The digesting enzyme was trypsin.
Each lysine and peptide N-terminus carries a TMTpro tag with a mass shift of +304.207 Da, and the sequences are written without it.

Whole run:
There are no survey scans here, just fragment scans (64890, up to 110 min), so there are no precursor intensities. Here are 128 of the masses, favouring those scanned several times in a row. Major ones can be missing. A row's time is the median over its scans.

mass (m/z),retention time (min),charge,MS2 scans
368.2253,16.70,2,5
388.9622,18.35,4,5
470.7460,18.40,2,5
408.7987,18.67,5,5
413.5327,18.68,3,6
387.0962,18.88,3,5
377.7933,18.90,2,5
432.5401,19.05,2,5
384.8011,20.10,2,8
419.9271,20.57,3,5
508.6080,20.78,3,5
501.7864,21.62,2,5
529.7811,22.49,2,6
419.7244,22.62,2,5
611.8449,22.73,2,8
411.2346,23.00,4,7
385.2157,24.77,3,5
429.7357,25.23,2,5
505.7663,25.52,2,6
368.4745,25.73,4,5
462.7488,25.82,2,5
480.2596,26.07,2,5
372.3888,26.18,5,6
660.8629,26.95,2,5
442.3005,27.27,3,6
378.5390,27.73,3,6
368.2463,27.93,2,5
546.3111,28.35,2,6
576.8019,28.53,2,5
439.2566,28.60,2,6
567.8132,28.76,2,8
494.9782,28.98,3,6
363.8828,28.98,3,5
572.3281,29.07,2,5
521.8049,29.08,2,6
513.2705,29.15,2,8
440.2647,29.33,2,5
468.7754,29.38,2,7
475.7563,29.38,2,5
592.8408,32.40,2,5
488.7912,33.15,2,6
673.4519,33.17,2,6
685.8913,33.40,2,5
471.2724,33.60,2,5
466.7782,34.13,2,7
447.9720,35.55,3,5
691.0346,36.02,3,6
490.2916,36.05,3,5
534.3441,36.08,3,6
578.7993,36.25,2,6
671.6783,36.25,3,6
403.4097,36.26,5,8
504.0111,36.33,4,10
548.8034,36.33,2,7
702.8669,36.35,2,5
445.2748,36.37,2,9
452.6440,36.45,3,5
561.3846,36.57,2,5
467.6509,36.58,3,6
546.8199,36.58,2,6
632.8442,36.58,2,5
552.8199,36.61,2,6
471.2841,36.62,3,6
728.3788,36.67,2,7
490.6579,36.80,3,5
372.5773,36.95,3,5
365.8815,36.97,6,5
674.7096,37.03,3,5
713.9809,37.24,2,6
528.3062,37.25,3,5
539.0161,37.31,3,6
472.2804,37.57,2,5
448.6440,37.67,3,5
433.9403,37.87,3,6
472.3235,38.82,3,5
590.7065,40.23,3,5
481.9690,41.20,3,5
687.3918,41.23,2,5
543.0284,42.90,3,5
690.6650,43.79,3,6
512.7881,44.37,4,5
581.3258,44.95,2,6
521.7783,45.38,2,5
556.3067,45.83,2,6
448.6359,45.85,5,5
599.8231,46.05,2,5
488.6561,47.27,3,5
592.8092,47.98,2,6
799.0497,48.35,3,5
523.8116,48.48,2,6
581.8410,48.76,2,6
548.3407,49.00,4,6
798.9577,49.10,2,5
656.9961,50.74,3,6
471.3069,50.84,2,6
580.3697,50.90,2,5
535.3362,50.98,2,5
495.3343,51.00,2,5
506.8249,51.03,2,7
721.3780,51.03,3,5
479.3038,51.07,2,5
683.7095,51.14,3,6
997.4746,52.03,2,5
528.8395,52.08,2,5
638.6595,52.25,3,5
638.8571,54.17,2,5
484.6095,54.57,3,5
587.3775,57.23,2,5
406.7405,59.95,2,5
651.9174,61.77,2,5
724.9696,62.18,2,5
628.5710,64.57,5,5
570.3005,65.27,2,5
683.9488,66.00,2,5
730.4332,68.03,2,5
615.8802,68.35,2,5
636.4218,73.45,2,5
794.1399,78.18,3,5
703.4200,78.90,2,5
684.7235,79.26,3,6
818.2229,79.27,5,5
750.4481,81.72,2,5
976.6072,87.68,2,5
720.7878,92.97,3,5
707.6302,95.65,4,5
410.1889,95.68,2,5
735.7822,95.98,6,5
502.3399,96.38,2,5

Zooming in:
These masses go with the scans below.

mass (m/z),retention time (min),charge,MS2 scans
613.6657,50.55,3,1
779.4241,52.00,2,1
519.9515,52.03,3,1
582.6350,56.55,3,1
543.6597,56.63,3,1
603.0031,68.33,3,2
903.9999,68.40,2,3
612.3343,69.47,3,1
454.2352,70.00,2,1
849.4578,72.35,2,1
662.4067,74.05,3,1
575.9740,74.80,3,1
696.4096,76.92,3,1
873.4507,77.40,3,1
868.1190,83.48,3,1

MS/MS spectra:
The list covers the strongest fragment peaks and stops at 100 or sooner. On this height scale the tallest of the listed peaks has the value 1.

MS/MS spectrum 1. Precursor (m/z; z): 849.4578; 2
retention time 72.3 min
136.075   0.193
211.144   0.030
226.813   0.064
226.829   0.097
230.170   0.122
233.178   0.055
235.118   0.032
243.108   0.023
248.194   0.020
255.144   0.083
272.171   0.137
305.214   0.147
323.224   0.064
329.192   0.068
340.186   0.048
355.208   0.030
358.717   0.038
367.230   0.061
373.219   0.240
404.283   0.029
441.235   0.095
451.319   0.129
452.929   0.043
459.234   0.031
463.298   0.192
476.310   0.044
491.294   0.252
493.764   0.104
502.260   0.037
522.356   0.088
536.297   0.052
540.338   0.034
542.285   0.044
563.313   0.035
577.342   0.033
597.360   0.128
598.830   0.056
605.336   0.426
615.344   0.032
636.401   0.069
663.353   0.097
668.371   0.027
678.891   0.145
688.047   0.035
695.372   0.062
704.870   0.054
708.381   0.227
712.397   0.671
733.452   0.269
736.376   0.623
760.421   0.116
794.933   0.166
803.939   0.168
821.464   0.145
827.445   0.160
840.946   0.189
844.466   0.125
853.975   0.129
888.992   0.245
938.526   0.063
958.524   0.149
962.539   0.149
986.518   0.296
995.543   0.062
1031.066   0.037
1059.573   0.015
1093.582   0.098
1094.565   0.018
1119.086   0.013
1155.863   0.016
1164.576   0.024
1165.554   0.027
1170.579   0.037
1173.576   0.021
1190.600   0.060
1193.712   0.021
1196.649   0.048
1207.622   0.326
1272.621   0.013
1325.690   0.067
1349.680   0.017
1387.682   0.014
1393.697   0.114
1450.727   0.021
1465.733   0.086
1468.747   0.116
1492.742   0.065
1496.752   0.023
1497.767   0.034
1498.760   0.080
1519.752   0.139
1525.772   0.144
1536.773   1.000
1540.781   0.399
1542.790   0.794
Match: WNMLHPLETPR
Match confidence: 0.99
Fragment assignments: 272.171 = y2 | 373.219 = y3 | 502.260 = y4 | 615.344 = y5 | 712.397 = y6 | 962.539 = y8 | 1093.582 = y9 | 1207.622 = y10 | 491.294 = b1 | 605.336 = b2 | 736.376 = b3 | 986.518 = b5 | 493.764 = b5^2 | 542.285 = b6^2 | 1196.649 = b7 | 598.830 = b7^2 | 1325.690 = b8 | 663.353 = b8^2 | 255.144 = y2-17 | 355.208 = y3-18 | 695.372 = y6-17 | 1190.600 = y10-17 | 704.870 = b9-18^2 | 463.298 = a1 | 577.342 = a2 | 708.381 = a3 | 958.524 = a5 | 840.946 = p-17^2 | 340.186 = int(PLE) | 441.235 = int(PLET) | 305.214 = intact tag

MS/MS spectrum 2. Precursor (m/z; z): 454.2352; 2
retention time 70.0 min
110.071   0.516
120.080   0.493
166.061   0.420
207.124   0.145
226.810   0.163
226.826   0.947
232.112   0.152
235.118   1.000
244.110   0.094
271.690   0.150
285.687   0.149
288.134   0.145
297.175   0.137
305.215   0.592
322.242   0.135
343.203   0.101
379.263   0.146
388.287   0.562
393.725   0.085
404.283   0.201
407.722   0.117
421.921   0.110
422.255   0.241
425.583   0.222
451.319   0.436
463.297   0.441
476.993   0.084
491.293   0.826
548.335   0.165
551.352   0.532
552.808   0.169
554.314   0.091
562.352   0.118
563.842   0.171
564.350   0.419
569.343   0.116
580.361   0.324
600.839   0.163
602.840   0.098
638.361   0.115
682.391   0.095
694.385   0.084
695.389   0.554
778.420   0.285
Match: no confident match

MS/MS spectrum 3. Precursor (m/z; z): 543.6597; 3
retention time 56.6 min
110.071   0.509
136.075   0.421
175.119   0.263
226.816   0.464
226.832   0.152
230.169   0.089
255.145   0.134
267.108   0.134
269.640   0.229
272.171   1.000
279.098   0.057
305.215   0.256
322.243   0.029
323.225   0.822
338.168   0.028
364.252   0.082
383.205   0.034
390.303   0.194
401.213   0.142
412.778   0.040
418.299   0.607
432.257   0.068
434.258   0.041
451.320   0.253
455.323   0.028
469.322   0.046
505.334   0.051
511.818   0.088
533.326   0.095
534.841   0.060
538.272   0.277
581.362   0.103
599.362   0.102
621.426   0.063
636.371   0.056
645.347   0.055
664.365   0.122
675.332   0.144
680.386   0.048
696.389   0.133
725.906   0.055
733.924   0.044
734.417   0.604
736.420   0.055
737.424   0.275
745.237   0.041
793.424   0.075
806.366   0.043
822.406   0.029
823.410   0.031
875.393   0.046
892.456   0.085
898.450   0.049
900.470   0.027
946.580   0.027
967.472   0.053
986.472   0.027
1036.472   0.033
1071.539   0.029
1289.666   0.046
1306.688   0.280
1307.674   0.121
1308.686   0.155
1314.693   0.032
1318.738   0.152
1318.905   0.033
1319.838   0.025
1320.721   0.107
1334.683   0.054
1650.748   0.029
Match: KSIMELSGR
Match confidence: 0.90
Fragment assignments: 175.119 = y1 | 432.257 = y4 | 892.456 = y8 | 412.778 = b2^2 | 469.322 = b3^2 | 534.841 = b4^2 | 599.362 = b5^2 | 305.215 = intact tag

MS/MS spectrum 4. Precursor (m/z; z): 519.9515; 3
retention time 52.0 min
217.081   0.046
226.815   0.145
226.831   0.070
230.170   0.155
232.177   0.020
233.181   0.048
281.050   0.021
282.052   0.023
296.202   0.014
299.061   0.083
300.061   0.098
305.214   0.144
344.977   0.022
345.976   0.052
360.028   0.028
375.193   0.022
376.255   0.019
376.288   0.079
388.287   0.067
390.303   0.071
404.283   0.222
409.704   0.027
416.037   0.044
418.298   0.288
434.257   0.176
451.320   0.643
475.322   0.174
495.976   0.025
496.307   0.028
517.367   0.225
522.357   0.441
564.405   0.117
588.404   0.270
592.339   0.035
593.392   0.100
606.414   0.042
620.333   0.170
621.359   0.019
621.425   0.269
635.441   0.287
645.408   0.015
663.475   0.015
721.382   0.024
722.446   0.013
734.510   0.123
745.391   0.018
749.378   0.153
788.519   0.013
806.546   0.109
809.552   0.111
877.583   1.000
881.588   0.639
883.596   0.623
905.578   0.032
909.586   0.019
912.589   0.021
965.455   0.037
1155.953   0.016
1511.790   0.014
Match: EWESEAAK
Match confidence: 0.99
Fragment assignments: 451.320 = y1 | 522.357 = y2 | 593.392 = y3 | 434.257 = b1 | 620.333 = b2 | 749.378 = b3 | 965.455 = b5 | 592.339 = a2 | 721.382 = a3 | 305.214 = intact tag

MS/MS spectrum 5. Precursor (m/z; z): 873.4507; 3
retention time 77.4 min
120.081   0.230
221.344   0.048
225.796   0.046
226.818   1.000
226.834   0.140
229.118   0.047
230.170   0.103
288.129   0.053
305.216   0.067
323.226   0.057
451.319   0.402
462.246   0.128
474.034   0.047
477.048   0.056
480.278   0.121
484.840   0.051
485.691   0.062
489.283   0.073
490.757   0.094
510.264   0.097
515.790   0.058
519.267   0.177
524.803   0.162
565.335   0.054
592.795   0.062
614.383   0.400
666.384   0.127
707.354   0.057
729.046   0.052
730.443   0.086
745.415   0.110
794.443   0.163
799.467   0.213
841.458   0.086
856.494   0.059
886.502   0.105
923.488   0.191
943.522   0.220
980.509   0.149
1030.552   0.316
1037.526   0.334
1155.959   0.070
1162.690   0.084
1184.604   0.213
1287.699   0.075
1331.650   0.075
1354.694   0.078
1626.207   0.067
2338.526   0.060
Match: M[Oxidation]LTQEGGFFSGISGSGQYK
Match confidence: 0.60
Could also be: M[Oxidation]LTQEGGFFSGLSGSGQYK, probability 0.35
Fragment assignments, assuming the first: 451.319 = y1 | 614.383 = y2 | 799.467 = y4 | 886.502 = y5 | 943.522 = y6 | 1030.552 = y7 | 1287.699 = y10 | 565.335 = b2 | 666.384 = b3 | 794.443 = b4 | 923.488 = b5 | 980.509 = b6 | 1037.526 = b7 | 1184.604 = b8 | 1331.650 = b9 | 730.443 = b4-64 | 1354.694 = b10-64 | 120.081 = F immonium | 305.216 = intact tag

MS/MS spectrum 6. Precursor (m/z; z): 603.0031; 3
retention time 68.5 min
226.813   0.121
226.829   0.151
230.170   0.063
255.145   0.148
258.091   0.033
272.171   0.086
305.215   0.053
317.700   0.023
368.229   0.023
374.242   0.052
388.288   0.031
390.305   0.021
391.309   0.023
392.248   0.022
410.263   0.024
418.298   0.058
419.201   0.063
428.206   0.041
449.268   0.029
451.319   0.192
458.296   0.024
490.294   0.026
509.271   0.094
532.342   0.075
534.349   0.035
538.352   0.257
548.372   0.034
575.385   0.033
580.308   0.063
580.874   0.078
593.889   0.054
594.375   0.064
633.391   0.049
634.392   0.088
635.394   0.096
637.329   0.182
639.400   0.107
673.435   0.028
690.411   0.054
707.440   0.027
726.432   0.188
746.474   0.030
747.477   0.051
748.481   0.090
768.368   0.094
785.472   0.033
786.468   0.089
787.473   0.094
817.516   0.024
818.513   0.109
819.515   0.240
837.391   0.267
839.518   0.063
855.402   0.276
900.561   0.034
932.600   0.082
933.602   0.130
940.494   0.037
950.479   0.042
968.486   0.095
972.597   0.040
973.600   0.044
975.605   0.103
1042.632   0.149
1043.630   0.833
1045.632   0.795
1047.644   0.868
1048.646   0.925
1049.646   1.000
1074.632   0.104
Match: SGMGMSIISTSK
Match confidence: 0.99
Fragment assignments: 451.319 = y1 | 538.352 = y2 | 639.400 = y3 | 726.432 = y4 | 839.518 = y5 | 392.248 = b1 | 449.268 = b2 | 580.308 = b3 | 637.329 = b4 | 768.368 = b5 | 855.402 = b6 | 968.486 = b7 | 837.391 = b6-18 | 950.479 = b7-18 | 940.494 = a7 | 305.215 = intact tag

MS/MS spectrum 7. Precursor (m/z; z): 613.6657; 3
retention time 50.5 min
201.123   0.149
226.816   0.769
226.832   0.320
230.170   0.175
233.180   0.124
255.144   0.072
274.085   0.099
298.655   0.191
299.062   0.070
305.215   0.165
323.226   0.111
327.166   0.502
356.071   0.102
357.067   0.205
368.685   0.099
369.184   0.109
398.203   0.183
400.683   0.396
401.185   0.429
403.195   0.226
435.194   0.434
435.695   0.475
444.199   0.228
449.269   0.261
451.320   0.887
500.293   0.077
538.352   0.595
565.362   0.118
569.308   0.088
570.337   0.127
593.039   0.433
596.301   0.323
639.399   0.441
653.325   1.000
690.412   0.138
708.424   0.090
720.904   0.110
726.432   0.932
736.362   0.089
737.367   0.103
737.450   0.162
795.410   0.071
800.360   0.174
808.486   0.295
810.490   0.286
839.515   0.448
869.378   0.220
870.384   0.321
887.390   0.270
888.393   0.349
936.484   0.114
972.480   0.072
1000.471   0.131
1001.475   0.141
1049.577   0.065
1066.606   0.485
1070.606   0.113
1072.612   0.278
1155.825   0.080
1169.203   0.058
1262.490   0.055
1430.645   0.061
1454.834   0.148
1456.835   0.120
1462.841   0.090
Against scan 6, this peptide measures about 31.99 Da heavier. Shared peaks include that scan's b2, y1, y2, y3, y4 and y5. Moved by the same mass: scan 6's b5 to 800.360, b6 to 887.390, b7 to 1000.471.
Match: SGM[Oxidation]GM[Oxidation]SIISTSK
Match confidence: 0.99
Fragment assignments: 451.320 = y1 | 538.352 = y2 | 639.399 = y3 | 726.432 = y4 | 839.515 = y5 | 449.269 = b2 | 596.301 = b3 | 653.325 = b4 | 800.360 = b5 | 887.390 = b6 | 1000.471 = b7 | 708.424 = y4-18 | 736.362 = b5-64 | 869.378 = b6-18 | 936.484 = b7-64 | 972.480 = a7 | 305.215 = intact tag | 1001.475 = b7+i

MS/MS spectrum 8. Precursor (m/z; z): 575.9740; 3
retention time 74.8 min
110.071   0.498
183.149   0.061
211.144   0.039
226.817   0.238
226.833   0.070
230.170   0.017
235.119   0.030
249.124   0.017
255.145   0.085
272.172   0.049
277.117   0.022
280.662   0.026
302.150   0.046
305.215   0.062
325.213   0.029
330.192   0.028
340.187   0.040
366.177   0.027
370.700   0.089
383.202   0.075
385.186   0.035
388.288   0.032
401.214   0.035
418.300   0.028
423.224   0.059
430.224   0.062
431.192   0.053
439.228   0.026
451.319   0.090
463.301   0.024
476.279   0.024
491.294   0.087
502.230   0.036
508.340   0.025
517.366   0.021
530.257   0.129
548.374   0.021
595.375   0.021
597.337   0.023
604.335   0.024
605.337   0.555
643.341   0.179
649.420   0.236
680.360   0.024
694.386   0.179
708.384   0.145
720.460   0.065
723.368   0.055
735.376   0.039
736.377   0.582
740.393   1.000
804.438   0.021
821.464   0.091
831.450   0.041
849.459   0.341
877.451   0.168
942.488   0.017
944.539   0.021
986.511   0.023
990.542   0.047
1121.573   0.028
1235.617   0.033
Relative to scan 1, this peptide measures about 28.00 Da heavier. The peaks in common include scan 1's b1, b2, b3, b5 and y2. Moved by the same mass: that scan's y3 to 401.214, y4 to 530.257, y5 to 643.341, y6 to 740.393, y8 to 990.542.
Match: WNMLHPLET[Formyl]PR
Match confidence: 0.90
Fragment assignments: 272.172 = y2 | 401.214 = y3 | 530.257 = y4 | 643.341 = y5 | 740.393 = y6 | 370.700 = y6^2 | 877.451 = y7 | 439.228 = y7^2 | 990.542 = y8 | 1121.573 = y9 | 1235.617 = y10 | 491.294 = b1 | 605.337 = b2 | 736.377 = b3 | 849.459 = b4 | 986.511 = b5 | 255.145 = y2-17 | 383.202 = y3-18 | 723.368 = y6-17 | 430.224 = y7-18^2 | 831.450 = b4-18 | 463.301 = a1 | 708.384 = a3 | 821.464 = a4 | 183.149 = int(PL-28) | 211.144 = int(PL) | 235.119 = int(HP) | 340.187 = int(PLE) | 110.071 = H immonium | 305.215 = intact tag

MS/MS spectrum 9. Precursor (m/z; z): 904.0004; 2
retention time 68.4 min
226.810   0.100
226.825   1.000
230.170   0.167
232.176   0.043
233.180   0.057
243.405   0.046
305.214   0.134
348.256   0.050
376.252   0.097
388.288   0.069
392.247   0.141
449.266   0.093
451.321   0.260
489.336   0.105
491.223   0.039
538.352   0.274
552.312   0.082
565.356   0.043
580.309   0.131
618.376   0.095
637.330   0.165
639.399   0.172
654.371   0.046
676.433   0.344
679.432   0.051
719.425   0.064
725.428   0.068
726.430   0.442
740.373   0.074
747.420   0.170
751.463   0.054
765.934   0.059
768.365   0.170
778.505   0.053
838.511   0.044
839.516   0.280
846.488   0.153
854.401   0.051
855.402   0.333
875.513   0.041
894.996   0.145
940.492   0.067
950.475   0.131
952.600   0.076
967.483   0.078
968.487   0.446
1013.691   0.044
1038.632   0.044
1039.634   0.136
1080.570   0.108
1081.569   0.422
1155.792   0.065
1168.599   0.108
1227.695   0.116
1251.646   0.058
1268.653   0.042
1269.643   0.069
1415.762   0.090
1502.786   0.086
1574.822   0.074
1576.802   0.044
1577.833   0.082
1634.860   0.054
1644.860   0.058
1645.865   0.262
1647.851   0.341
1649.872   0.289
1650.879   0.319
The same neutral mass as scan 6, in a different charge state and at about the same time. Recurring here: that scan's b5, b6, b7, y1, y2, y3, y4 and y5.
Match: SGMGMSIISTSK
Match confidence: 0.99
Fragment assignments: 451.321 = y1 | 538.352 = y2 | 639.399 = y3 | 726.430 = y4 | 839.516 = y5 | 952.600 = y6 | 1039.634 = y7 | 1227.695 = y9 | 1415.762 = y11 | 392.247 = b1 | 449.266 = b2 | 580.309 = b3 | 637.330 = b4 | 768.365 = b5 | 855.402 = b6 | 968.487 = b7 | 1081.569 = b8 | 1168.599 = b9 | 1269.643 = b10 | 950.475 = b7-18 | 1251.646 = b10-18 | 552.312 = a3 | 740.373 = a5 | 940.492 = a7 | 894.996 = p-18^2 | 305.214 = intact tag

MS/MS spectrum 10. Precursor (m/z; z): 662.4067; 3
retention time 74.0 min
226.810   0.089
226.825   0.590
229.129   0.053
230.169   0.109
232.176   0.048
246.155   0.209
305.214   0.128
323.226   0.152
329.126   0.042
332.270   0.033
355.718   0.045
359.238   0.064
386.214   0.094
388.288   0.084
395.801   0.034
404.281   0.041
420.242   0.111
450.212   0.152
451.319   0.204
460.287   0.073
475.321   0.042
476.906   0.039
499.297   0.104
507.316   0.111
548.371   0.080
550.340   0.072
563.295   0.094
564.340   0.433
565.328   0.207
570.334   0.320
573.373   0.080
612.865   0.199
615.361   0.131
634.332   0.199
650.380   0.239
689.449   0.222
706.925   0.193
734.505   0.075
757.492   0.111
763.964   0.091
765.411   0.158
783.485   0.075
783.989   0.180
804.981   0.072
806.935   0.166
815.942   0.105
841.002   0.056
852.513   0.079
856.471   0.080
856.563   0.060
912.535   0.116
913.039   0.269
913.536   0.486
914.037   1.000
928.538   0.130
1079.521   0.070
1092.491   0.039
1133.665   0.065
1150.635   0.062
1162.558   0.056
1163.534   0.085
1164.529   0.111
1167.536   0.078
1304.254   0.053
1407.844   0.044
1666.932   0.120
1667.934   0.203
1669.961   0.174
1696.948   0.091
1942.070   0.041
Match: DKYNVALITLAR
Match confidence: 0.99
Fragment assignments: 246.155 = y2 | 359.238 = y3 | 460.287 = y4 | 573.373 = y5 | 757.492 = y7 | 856.563 = y8 | 1133.665 = y10 | 783.485 = y11^2 | 420.242 = b1 | 565.328 = b4^2 | 650.380 = b6^2 | 706.925 = b7^2 | 229.129 = y2-17 | 499.297 = b3-18^2 | 804.981 = b9-18^2 | 305.214 = intact tag

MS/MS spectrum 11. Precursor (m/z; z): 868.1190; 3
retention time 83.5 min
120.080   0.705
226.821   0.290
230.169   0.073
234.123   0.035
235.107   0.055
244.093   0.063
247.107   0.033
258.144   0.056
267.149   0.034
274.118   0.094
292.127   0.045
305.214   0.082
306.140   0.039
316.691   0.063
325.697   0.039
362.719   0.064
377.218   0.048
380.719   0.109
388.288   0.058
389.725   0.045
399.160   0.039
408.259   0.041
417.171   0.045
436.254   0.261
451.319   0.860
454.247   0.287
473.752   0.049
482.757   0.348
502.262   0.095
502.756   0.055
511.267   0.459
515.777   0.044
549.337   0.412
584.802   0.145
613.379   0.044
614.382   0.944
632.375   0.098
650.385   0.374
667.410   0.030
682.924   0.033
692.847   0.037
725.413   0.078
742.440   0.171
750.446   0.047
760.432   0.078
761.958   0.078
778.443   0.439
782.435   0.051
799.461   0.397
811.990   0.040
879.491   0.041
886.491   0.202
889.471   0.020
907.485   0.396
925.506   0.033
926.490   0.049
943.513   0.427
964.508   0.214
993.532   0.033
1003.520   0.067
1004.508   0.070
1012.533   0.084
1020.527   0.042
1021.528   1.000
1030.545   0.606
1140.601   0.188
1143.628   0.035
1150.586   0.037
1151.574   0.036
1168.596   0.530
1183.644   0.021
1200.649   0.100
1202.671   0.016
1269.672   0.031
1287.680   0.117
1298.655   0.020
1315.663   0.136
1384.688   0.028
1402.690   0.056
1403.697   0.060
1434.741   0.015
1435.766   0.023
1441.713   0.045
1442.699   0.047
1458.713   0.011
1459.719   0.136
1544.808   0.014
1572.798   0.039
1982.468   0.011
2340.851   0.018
Match: MLTQEGGFFSGISGSGQYK
Match confidence: 0.60
Could also be: MLTQEGGFFSGLSGSGQYK, probability 0.35
Fragment assignments, assuming the first: 451.319 = y1 | 614.382 = y2 | 742.440 = y3 | 799.461 = y4 | 886.491 = y5 | 943.513 = y6 | 1030.545 = y7 | 515.777 = y7^2 | 1143.628 = y8 | 1200.649 = y9 | 1287.680 = y10 | 1434.741 = y11 | 436.254 = b1 | 549.337 = b2 | 650.385 = b3 | 778.443 = b4 | 907.485 = b5 | 964.508 = b6 | 1021.528 = b7 | 1168.596 = b8 | 1315.663 = b9 | 1402.690 = b10 | 1459.719 = b11 | 1572.798 = b12 | 725.413 = y3-17 | 782.435 = y4-17 | 925.506 = y6-18 | 926.490 = y6-17 | 1012.533 = y7-18 | 1269.672 = y10-18 | 632.375 = b3-18 | 760.432 = b4-18 | 889.471 = b5-18 | 1003.520 = b7-18 | 1004.508 = b7-17 | 1150.586 = b8-18 | 1151.574 = b8-17 | 1384.688 = b10-18 | 1441.713 = b11-18 | 1442.699 = b11-17 | 408.259 = a1 | 750.446 = a4 | 879.491 = a5 | 993.532 = a7 | 1140.601 = a8 | 1544.808 = a12 | 235.107 = int(FS) | 244.093 = int(EGG) | 258.144 = int(SGI) | 292.127 = int(QY) | 120.080 = F immonium | 305.214 = intact tag | 1403.697 = b10+i

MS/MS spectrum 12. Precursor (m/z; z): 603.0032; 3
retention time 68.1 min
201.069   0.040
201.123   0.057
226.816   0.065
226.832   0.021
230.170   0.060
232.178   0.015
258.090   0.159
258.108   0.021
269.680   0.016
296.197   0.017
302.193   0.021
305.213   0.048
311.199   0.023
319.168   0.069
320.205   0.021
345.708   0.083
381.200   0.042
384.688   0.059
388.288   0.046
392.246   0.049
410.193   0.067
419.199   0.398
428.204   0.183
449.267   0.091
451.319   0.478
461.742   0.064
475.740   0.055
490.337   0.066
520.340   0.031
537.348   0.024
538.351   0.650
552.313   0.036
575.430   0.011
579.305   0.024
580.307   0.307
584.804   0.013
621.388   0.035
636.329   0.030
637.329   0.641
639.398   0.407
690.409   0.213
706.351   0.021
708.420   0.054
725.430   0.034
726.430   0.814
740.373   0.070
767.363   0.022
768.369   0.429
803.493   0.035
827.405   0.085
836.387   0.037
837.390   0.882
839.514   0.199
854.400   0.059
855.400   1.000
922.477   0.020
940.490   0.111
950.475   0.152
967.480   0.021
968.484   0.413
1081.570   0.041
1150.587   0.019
Same precursor as scan 6 and at about the same time. Shared peaks include that scan's b5, b6, b7, y1, y2, y3, y4 and y5.
Match: SGMGMSIISTSK
Match confidence: 0.99
Fragment assignments: 451.319 = y1 | 538.351 = y2 | 269.680 = y2^2 | 639.398 = y3 | 320.205 = y3^2 | 726.430 = y4 | 839.514 = y5 | 392.246 = b1 | 449.267 = b2 | 580.307 = b3 | 637.329 = b4 | 768.369 = b5 | 855.400 = b6 | 968.484 = b7 | 1081.570 = b8 | 520.340 = y2-18 | 621.388 = y3-18 | 311.199 = y3-18^2 | 708.420 = y4-18 | 837.390 = b6-18 | 950.475 = b7-18 | 1150.587 = b9-18 | 552.313 = a3 | 740.373 = a5 | 827.405 = a6 | 940.490 = a7 | 201.123 = int(SI) | 305.213 = intact tag

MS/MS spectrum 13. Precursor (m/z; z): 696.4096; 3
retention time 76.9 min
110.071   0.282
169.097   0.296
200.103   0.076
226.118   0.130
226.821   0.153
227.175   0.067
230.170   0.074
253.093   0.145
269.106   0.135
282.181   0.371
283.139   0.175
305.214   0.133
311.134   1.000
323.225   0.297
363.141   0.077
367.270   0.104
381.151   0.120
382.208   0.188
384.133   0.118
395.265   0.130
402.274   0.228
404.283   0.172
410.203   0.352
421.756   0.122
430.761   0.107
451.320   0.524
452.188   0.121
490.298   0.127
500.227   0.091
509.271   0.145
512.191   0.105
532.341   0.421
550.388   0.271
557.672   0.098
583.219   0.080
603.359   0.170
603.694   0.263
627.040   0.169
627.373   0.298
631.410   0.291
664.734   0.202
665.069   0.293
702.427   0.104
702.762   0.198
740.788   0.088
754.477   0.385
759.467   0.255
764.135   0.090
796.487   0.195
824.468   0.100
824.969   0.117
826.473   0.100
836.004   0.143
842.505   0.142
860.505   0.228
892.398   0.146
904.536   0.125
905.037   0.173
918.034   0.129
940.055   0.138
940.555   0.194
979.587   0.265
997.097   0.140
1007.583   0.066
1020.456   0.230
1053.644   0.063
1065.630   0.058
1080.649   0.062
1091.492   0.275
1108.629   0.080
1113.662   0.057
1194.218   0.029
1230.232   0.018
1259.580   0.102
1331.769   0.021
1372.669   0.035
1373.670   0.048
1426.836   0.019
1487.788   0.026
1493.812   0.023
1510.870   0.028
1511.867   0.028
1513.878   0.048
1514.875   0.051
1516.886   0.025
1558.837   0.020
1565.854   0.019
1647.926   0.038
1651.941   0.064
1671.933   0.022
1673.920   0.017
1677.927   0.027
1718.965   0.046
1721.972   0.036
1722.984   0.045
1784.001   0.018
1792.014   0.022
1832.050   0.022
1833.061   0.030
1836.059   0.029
Match: VQVQTFTPQGFVK
Match confidence: 0.99
Fragment assignments: 451.320 = y1 | 550.388 = y2 | 754.477 = y4 | 979.587 = y6 | 490.298 = y6^2 | 404.283 = b1 | 532.341 = b2 | 631.410 = b3 | 759.467 = b4 | 1007.583 = b6 | 1108.629 = b7 | 842.505 = b5-18 | 283.139 = int(PQG) | 305.214 = intact tag

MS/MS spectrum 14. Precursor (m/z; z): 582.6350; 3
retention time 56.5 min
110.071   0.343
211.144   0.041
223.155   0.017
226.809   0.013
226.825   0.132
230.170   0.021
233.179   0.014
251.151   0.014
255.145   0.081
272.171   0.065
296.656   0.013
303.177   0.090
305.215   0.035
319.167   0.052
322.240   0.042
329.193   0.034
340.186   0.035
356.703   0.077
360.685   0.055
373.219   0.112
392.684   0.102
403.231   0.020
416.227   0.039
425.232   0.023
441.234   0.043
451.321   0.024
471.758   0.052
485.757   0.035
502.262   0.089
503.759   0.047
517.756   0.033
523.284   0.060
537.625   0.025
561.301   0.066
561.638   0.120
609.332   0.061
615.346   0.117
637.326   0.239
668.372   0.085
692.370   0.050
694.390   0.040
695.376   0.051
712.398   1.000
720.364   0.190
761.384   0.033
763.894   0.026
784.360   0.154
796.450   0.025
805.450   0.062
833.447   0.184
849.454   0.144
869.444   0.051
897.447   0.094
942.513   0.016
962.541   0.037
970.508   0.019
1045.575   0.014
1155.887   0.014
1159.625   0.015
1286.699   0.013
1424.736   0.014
Against scan 1, the neutral mass is about 47.98 Da heavier. Shared peaks include that scan's y2, y3, y4, y5, y6 and y8. Shifted by that mass, divided by the ion's charge: scan 1's b3 to 784.360, b5^2 to 517.756.
Match: W[Dioxidation]NM[Oxidation]LHPLETPR
Match confidence: 0.90
Fragment assignments: 272.171 = y2 | 373.219 = y3 | 502.262 = y4 | 615.346 = y5 | 712.398 = y6 | 356.703 = y6^2 | 849.454 = y7 | 425.232 = y7^2 | 962.541 = y8 | 523.284 = b1 | 637.326 = b2 | 784.360 = b3 | 897.447 = b4 | 517.756 = b5^2 | 255.145 = y2-17 | 694.390 = y6-18 | 695.376 = y6-17 | 416.227 = y7-18^2 | 1045.575 = y9-64 | 1159.625 = y10-64 | 720.364 = b3-64 | 833.447 = b4-64 | 970.508 = b5-64 | 609.332 = a2 | 561.301 = p-64^3 | 211.144 = int(PL) | 223.155 = int(LH-28) | 251.151 = int(LH) | 340.186 = int(PLE) | 441.234 = int(PLET) | 110.071 = H immonium | 305.215 = intact tag | 561.638 = p-64^3+i

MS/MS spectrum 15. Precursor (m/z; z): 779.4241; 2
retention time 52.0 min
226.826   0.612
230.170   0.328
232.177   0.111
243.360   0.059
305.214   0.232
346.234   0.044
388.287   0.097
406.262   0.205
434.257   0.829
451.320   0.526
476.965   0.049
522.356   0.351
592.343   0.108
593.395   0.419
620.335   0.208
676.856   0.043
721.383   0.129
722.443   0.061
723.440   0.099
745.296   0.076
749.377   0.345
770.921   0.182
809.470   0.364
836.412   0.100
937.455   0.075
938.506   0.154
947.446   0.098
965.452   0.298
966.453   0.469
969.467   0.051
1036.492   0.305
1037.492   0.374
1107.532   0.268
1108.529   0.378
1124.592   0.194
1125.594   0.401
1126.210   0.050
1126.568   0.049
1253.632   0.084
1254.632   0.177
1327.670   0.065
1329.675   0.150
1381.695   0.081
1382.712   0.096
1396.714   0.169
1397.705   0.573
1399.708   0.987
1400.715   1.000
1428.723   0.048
The same neutral mass as scan 4, at another charge and at about the same time. Recurring here: that scan's b1, b2, b3, b5, y1, y2 and y3.
Match: EWESEAAK
Match confidence: 0.99
Fragment assignments: 451.320 = y1 | 522.356 = y2 | 593.395 = y3 | 722.443 = y4 | 809.470 = y5 | 938.506 = y6 | 1124.592 = y7 | 434.257 = b1 | 620.335 = b2 | 749.377 = b3 | 836.412 = b4 | 965.452 = b5 | 1036.492 = b6 | 1107.532 = b7 | 947.446 = b5-18 | 406.262 = a1 | 592.343 = a2 | 721.383 = a3 | 937.455 = a5 | 305.214 = intact tag | 1037.492 = b6+i

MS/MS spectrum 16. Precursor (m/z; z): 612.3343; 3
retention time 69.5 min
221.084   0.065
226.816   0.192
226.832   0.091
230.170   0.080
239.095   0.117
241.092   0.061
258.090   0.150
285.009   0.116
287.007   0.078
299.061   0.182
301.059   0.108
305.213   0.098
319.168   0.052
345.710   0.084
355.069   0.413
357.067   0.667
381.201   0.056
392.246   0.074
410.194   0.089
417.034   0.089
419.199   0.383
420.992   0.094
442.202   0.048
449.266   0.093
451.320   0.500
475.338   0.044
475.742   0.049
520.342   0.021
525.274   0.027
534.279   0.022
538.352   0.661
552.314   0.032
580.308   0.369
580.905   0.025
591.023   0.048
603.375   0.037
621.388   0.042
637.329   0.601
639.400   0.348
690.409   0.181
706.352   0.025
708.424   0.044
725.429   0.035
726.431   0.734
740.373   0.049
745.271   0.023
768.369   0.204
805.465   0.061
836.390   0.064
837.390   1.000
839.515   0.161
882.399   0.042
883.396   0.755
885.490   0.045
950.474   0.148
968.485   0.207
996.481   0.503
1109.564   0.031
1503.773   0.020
Against scan 12, the neutral mass is about 27.99 Da heavier. Recurring here: scan 12's b3, b4, b5, y1, y2, y3, y4 and y5. Moved by the same mass: scan 12's b6 to 883.396, b7 to 996.481, b8 to 1109.564.
Match: SGMGMS[Formyl]IISTSK
Match confidence: 0.90
Fragment assignments: 451.320 = y1 | 538.352 = y2 | 639.400 = y3 | 726.431 = y4 | 839.515 = y5 | 392.246 = b1 | 449.266 = b2 | 580.308 = b3 | 637.329 = b4 | 768.369 = b5 | 883.396 = b6 | 996.481 = b7 | 1109.564 = b8 | 520.342 = y2-18 | 621.388 = y3-18 | 708.424 = y4-18 | 552.314 = a3 | 740.373 = a5 | 968.485 = a7 | 305.213 = intact tag

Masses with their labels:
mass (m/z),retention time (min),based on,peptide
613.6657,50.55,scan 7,SGM[Oxidation]GM[Oxidation]SIISTSK
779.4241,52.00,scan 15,EWESEAAK
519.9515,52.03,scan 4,EWESEAAK
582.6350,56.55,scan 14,W[Dioxidation]NM[Oxidation]LHPLETPR
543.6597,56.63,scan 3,KSIMELSGR
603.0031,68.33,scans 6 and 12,SGMGMSIISTSK
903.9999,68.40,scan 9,SGMGMSIISTSK
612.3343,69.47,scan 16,SGMGMS[Formyl]IISTSK
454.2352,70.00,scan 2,unknown
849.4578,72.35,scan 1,WNMLHPLETPR
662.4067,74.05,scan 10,DKYNVALITLAR
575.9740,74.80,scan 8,WNMLHPLET[Formyl]PR
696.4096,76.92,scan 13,VQVQTFTPQGFVK
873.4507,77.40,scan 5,M[Oxidation]LTQEGGFFSGISGSGQYK (I or L uncertain)
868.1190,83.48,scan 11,MLTQEGGFFSGISGSGQYK (I or L uncertain)